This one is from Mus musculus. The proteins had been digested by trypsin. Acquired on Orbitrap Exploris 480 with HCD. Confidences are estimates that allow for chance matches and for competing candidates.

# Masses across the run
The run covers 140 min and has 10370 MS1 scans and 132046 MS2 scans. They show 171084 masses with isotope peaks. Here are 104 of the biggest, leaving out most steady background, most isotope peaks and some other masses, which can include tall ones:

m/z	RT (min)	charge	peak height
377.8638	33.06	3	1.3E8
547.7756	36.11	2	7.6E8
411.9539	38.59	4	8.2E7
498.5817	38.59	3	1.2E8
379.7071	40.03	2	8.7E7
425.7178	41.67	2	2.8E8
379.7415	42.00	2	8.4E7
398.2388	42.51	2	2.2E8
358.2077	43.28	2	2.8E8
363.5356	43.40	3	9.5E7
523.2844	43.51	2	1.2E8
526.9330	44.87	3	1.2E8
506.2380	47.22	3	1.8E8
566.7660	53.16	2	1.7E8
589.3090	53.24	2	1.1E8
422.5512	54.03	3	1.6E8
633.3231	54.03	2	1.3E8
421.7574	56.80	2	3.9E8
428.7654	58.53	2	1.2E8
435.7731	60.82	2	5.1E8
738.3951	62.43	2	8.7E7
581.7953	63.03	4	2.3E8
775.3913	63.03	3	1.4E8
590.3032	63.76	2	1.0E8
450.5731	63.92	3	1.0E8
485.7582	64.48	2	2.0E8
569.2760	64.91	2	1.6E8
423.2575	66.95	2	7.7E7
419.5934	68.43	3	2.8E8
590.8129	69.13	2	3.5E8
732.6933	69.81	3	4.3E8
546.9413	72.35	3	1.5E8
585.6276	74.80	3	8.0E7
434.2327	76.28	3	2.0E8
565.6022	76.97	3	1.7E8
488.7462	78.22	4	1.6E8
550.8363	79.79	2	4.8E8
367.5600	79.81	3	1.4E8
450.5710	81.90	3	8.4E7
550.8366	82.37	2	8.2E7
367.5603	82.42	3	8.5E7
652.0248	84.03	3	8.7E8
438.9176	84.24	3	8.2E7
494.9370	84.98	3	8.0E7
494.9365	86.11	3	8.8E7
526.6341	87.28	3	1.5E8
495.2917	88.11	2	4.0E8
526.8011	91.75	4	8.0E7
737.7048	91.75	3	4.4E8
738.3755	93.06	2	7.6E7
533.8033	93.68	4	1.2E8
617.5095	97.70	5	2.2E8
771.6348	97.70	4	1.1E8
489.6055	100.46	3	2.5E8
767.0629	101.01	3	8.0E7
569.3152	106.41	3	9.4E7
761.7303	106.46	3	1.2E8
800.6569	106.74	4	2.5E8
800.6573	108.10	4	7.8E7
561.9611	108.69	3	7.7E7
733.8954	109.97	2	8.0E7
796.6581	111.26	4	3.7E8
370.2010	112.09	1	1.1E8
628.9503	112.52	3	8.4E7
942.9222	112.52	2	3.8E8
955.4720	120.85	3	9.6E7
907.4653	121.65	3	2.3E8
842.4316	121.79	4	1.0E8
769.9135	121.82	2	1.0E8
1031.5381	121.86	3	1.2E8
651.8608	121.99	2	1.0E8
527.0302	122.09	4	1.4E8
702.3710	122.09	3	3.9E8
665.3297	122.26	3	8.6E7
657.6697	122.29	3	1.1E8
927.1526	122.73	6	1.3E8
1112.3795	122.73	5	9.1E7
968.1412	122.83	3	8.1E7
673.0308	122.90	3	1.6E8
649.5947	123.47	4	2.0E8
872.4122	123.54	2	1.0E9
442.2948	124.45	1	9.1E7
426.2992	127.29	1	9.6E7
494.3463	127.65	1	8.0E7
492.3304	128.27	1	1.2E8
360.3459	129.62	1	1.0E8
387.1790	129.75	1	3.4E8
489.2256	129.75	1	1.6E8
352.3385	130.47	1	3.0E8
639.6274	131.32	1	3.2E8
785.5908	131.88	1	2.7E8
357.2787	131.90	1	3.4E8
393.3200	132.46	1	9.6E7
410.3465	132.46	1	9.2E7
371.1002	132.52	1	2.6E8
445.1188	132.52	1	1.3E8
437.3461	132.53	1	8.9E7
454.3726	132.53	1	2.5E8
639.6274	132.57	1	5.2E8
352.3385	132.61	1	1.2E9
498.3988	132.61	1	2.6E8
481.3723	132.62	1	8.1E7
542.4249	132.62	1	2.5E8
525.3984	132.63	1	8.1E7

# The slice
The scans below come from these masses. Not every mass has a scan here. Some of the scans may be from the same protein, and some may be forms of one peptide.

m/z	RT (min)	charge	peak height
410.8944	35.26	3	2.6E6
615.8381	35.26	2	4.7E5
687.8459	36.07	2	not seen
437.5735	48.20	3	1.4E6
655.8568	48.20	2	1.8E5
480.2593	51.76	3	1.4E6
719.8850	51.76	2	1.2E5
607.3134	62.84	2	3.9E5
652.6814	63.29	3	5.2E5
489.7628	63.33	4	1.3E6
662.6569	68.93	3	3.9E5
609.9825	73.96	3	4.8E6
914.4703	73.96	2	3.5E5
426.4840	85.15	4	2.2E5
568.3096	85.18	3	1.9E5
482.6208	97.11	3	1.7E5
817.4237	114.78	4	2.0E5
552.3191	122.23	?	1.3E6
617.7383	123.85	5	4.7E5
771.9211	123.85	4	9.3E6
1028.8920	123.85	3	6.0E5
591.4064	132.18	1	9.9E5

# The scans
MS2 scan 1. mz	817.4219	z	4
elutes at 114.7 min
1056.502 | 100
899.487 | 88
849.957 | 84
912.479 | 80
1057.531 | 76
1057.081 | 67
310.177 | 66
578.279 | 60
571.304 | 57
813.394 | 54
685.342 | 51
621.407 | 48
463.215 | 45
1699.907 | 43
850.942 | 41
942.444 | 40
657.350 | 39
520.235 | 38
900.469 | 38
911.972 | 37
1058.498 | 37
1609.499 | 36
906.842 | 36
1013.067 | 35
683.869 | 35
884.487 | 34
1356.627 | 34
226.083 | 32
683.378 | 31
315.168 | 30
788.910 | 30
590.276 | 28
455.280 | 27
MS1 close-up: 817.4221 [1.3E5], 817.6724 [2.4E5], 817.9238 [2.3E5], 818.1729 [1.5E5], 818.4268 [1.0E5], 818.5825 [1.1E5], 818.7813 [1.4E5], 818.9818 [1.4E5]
Leading candidate: WRVENQENVSNLVIDDTELKQVAYIYK (99%)
Ion assignments: 310.177: y2; 657.350: y5; 884.487: y7; 849.957: y14++; 899.487: y15++; 1013.067: y17++; 571.304: b4; 685.342: b5; 813.394: b6; 942.444: b7; 1056.502: b8; 578.279: b9++; 1356.627: b11; 463.215: b7-NH3++; 520.235: b8-NH3++; 315.168: int(SNL)

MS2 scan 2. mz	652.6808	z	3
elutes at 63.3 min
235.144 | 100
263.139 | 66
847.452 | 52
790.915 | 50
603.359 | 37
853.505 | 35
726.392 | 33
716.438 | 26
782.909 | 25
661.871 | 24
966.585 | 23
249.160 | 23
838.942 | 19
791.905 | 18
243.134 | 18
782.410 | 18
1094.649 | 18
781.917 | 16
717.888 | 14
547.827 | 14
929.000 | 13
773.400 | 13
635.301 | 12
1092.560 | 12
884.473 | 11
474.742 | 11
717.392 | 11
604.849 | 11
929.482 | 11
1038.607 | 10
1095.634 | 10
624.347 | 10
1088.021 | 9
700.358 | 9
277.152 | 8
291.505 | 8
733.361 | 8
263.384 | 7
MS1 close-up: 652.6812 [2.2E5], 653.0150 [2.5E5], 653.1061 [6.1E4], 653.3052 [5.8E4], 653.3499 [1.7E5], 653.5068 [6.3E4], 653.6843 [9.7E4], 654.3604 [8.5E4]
Leading candidate: VYLEENNGALHISNVRK (99%)
Ion assignments: 603.359: y5; 716.438: y6; 853.505: y7; 966.585: y8; 1094.649: y10; 547.827: y10++; 604.849: y11++; 661.871: y12++; 726.392: y13++; 790.915: y14++; 847.452: y15++; 263.139: b2; 717.392: y13-H2O++; 838.942: y15-NH3++; 235.144: a2; 243.134: int(LE); 717.888: y13-H2O++ isotope

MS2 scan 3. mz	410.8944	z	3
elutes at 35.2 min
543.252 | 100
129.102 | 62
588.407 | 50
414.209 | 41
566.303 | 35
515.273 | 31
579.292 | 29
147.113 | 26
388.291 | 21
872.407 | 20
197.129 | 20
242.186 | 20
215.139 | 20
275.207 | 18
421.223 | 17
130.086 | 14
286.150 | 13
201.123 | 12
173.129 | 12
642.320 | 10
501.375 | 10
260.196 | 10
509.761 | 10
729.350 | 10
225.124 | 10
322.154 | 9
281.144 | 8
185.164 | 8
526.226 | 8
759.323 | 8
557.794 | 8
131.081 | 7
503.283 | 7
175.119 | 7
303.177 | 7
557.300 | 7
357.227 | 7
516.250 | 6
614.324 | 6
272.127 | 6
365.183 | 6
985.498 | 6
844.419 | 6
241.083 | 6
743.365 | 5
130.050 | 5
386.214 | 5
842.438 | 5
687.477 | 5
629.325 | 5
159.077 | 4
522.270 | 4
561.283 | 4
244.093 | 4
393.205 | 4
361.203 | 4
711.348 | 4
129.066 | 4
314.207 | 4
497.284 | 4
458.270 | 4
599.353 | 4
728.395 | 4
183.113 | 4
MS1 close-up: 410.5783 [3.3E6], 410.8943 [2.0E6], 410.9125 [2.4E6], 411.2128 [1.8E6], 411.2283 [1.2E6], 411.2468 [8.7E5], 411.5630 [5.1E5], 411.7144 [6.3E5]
Leading candidate: VLRETENELK (99%)
Ion assignments: 147.113: y1; 260.196: y2; 503.283: y4; 509.761: y8++; 566.303: y9++; 599.353: b5; 728.395: b6; 842.438: b7; 129.102: y1-H2O; 130.086: y1-NH3; 242.186: y2-H2O; 557.300: y9-H2O++; 557.794: y9-NH3++; 185.164: a2

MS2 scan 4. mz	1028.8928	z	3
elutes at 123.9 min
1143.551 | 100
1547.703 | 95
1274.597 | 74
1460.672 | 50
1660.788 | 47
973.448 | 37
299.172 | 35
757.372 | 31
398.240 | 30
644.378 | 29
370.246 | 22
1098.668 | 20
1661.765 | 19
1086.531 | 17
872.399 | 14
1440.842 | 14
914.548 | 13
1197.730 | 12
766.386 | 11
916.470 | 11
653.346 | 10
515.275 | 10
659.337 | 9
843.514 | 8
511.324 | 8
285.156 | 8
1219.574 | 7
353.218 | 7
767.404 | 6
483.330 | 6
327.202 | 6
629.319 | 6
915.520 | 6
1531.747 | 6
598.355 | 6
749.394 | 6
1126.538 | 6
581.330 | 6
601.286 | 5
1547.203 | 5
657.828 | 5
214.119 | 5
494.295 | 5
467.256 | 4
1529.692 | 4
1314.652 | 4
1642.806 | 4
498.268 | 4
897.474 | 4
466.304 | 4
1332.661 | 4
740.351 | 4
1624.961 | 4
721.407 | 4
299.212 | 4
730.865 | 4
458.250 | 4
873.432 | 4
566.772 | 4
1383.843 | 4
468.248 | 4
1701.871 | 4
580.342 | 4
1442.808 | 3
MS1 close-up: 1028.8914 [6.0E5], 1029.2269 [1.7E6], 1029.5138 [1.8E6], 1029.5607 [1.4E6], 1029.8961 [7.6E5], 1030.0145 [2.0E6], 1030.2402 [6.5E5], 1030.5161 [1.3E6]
Leading candidate: FFNHLSAVSESIQALGWVALAAKPGPFVK (99%)
Ion assignments: 644.378: y6; 843.514: y8; 914.548: y9; 1098.668: y11; 1197.730: y12; 1440.842: y14; 1624.961: y16; 659.337: b5; 916.470: b8; 566.772: b10++; 1219.574: b11; 1332.661: b12; 730.865: b13++; 1531.747: b14; 766.386: b14++; 1701.871: b16; 601.286: b11-H2O++; 1314.652: b12-H2O; 657.828: b12-H2O++; 757.372: b14-H2O++; 327.202: int(ALAA)

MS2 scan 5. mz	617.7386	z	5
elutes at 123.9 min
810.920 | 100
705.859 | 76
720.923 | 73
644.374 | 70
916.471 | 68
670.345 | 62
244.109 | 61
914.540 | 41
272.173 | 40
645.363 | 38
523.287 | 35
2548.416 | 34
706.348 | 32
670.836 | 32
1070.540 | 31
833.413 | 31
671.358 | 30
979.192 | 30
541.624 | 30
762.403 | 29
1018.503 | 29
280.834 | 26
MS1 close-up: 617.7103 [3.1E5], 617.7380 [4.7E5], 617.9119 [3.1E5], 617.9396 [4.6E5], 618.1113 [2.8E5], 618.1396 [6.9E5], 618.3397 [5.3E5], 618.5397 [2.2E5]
The same neutral mass as scan 4, at another charge and at about the same time. Shared peaks include scan 4's b8, y6 and y9.
Leading candidate: FFNHLSAVSESIQALGWVALAAKPGPFVK (60%)
Ion assignments: 644.374: y6; 914.540: y9; 720.923: y14++; 916.471: b8

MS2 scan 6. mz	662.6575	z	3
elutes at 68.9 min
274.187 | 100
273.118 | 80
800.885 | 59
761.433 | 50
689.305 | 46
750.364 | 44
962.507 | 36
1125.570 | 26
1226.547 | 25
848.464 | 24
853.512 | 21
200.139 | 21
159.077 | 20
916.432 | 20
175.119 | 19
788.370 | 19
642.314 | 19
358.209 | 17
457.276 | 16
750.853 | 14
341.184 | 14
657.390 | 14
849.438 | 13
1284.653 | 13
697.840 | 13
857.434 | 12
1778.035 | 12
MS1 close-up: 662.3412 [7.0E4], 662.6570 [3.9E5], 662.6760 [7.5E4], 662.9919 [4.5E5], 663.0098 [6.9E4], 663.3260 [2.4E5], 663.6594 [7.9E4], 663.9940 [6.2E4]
Leading candidate: TGNITSEGTYNSPFKDVR (99%)
Ion assignments: 175.119: y1; 274.187: y2; 761.433: y6; 848.464: y7; 962.507: y8; 1125.570: y9; 750.364: y13++; 800.885: y14++; 857.434: y15++; 159.077: b2; 273.118: b3; 697.840: y12-H2O++

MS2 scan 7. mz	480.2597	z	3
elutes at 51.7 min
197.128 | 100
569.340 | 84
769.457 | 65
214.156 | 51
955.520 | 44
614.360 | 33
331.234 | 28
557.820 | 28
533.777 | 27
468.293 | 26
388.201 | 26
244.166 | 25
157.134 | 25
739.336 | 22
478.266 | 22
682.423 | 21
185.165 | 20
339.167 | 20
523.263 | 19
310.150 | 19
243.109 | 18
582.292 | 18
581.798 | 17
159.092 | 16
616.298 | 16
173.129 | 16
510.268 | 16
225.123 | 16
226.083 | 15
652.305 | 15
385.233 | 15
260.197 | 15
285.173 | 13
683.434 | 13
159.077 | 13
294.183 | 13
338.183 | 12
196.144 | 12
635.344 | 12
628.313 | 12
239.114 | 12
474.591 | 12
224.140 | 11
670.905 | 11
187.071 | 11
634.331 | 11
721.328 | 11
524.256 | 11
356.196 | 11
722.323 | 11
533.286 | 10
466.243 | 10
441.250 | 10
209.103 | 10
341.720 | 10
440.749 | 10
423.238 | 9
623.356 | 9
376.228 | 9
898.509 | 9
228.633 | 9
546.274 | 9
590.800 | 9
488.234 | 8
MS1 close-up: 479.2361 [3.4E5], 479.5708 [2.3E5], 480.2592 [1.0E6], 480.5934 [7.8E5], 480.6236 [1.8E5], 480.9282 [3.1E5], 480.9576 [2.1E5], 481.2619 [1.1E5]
Leading candidate: QINQGESITHALK (99%)
Ion assignments: 260.197: y2; 331.234: y3; 468.293: y4; 569.340: y5; 285.173: y5++; 682.423: y6; 341.720: y6++; 769.457: y7; 385.233: y7++; 898.509: y8; 955.520: y9; 478.266: y9++; 356.196: b3; 376.228: y7-H2O++; 440.749: y8-H2O++; 533.286: y10-H2O++; 533.777: y10-NH3++; 590.800: y11-NH3++; 224.140: b2-H2O; 225.123: b2-NH3; 338.183: b3-H2O; 339.167: b3-NH3; 466.243: b4-H2O; 523.263: b5-H2O; 652.305: b6-H2O; 739.336: b7-H2O; 214.156: a2; 474.591: prec-NH3+++; 159.077: int(GE-CO); 187.071: int(GE); 209.103: int(HA); 239.114: int(TH); 243.109: int(NQ); 310.150: int(THA); 423.238: int(ITHA); 441.250: y8-H2O++ isotope

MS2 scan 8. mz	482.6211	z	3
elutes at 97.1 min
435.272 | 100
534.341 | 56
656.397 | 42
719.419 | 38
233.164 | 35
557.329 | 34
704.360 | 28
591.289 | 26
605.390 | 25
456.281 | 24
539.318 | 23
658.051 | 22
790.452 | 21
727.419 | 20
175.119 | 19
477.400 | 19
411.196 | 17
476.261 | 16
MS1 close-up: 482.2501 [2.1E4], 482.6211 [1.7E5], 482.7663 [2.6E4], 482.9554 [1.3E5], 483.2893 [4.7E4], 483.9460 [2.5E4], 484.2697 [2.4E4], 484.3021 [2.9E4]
Leading candidate: KDIVTVANAVFLR (99%)
Ion assignments: 175.119: y1; 435.272: y3; 534.341: y4; 719.419: y6; 790.452: y7; 456.281: b4; 557.329: b5; 656.397: b6; 539.318: b5-H2O

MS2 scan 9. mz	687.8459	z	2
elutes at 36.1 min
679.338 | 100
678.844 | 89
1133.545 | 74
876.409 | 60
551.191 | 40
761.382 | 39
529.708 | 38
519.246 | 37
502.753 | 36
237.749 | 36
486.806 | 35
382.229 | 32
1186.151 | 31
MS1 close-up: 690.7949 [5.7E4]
Leading candidate: QIEKDLEEQSR (99%)
Ion assignments: 519.246: y4; 761.382: y6; 876.409: y7; 502.753: y8++; 1133.545: y9; 678.844: prec-H2O++; 679.338: prec-NH3++

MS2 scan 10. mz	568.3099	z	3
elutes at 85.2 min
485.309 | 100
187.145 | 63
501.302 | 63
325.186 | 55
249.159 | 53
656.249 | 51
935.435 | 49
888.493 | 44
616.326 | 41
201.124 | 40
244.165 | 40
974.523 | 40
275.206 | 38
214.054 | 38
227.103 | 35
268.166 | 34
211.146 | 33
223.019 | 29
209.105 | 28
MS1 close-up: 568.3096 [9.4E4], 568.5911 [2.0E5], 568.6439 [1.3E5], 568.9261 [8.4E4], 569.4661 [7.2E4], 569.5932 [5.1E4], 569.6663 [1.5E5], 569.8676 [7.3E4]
Leading candidate: LYAHTIAGFLDPEKK (90%)
Ion assignments: 275.206: y2; 501.302: y4; 616.326: y5; 974.523: b9; 249.159: a2

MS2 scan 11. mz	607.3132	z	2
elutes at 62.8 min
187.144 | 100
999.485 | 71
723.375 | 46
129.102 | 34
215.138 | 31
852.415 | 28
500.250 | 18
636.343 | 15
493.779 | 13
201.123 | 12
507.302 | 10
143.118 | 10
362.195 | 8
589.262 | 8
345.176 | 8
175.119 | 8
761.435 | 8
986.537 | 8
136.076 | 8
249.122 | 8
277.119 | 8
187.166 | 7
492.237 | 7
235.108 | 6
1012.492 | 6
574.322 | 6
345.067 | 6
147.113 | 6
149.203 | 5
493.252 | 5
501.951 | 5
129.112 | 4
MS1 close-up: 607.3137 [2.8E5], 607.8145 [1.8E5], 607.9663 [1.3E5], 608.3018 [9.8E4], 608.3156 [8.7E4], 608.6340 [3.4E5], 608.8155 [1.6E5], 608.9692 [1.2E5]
Leading candidate: TIFESEFKGR (99%)
Ion assignments: 175.119: y1; 507.302: y4; 636.343: y5; 723.375: y6; 362.195: y6++; 852.415: y7; 999.485: y8; 500.250: y8++; 215.138: b2; 187.144: a2; 249.122: int(FE-CO); 277.119: int(FE); 129.112: imm R

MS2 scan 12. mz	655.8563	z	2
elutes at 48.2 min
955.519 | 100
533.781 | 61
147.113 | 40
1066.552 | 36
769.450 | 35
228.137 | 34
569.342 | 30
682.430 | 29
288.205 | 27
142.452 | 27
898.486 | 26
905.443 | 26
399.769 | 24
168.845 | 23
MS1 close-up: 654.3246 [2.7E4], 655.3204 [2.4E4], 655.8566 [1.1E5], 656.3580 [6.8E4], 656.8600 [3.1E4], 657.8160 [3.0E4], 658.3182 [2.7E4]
Against scan 7, this peptide measures about 128.06 Da lighter. Shared peaks include that scan's y5, y6, y7 and y9. Shifted by that mass: scan 7's b3 to 228.137 (b2 here).
Leading candidate: INQGESITHALK (99%)
Ion assignments: 147.113: y1; 569.342: y5; 682.430: y6; 769.450: y7; 898.486: y8; 955.519: y9; 228.137: b2; 1066.552: y10-NH3; 533.781: y10-NH3++

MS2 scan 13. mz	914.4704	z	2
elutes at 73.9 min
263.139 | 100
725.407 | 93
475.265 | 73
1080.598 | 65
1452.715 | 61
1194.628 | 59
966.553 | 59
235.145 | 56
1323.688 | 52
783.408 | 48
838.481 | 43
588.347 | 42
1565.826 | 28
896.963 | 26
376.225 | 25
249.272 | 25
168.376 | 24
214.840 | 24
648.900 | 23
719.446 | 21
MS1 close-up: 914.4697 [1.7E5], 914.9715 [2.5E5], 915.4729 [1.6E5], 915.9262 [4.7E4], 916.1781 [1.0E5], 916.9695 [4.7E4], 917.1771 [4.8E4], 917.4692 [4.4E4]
Against scan 2, the neutral mass is about 128.09 Da lighter. The peaks in common include scan 2's b2. Moved by the same mass: scan 2's y5 to 475.265 (y4 here), y6 to 588.347 (y5 here), y7 to 725.407 (y6 here), y8 to 838.481 (y7 here), y10 to 966.553 (y9 here).
Leading candidate: VYLEENNGALHISNVR (99%)
Ion assignments: 475.265: y4; 588.347: y5; 725.407: y6; 838.481: y7; 966.553: y9; 1080.598: y10; 1194.628: y11; 1323.688: y12; 1452.715: y13; 1565.826: y14; 783.408: y14++; 263.139: b2; 376.225: b3; 235.145: a2

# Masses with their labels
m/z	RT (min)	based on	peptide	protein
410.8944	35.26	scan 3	VLRETENELK	Cd48
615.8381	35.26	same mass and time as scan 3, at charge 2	VLRETENELK	Cd48
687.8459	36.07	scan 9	QIEKDLEEQSR	Appl1
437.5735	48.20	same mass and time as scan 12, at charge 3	INQGESITHALK	Cap1
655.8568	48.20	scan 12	INQGESITHALK	Cap1
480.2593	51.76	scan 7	QINQGESITHALK	Cap1
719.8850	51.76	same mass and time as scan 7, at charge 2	QINQGESITHALK	Cap1
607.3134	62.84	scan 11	TIFESEFKGR	Cd48
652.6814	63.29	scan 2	VYLEENNGALHISNVRK	Cd48
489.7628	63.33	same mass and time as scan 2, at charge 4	VYLEENNGALHISNVRK	Cd48
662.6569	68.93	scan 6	TGNITSEGTYNSPFKDVR	Acox3
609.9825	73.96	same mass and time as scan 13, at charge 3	VYLEENNGALHISNVR	Cd48
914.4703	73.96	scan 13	VYLEENNGALHISNVR	Cd48
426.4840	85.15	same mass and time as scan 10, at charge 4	LYAHTIAGFLDPEKK	Ctdp1
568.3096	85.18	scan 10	LYAHTIAGFLDPEKK	Ctdp1
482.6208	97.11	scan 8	KDIVTVANAVFLR	Serpine2
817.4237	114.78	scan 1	WRVENQENVSNLVIDDTELKQVAYIYK	Cap1
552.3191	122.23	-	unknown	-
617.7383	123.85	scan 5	FFNHLSAVSESIQALGWVALAAKPGPFVK (uncertain)	Cap1, if the peptide is right
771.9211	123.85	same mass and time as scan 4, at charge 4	FFNHLSAVSESIQALGWVALAAKPGPFVK	Cap1
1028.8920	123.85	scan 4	FFNHLSAVSESIQALGWVALAAKPGPFVK	Cap1
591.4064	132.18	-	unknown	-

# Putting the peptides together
- Scans 1, 4, 7 and 12: 4 peptides of Adenylyl cyclase-associated protein 1 (Cap1, P40124). These scans cover residues 126-154, 259-271 and 328-354 of its 474 residues. Scan 5 may belong here too.
- Scans 2, 3, 11 and 13: 4 peptides of CD48 antigen (Cd48, P18181). These scans cover residues 74-100 and 110-119 of its 240 residues.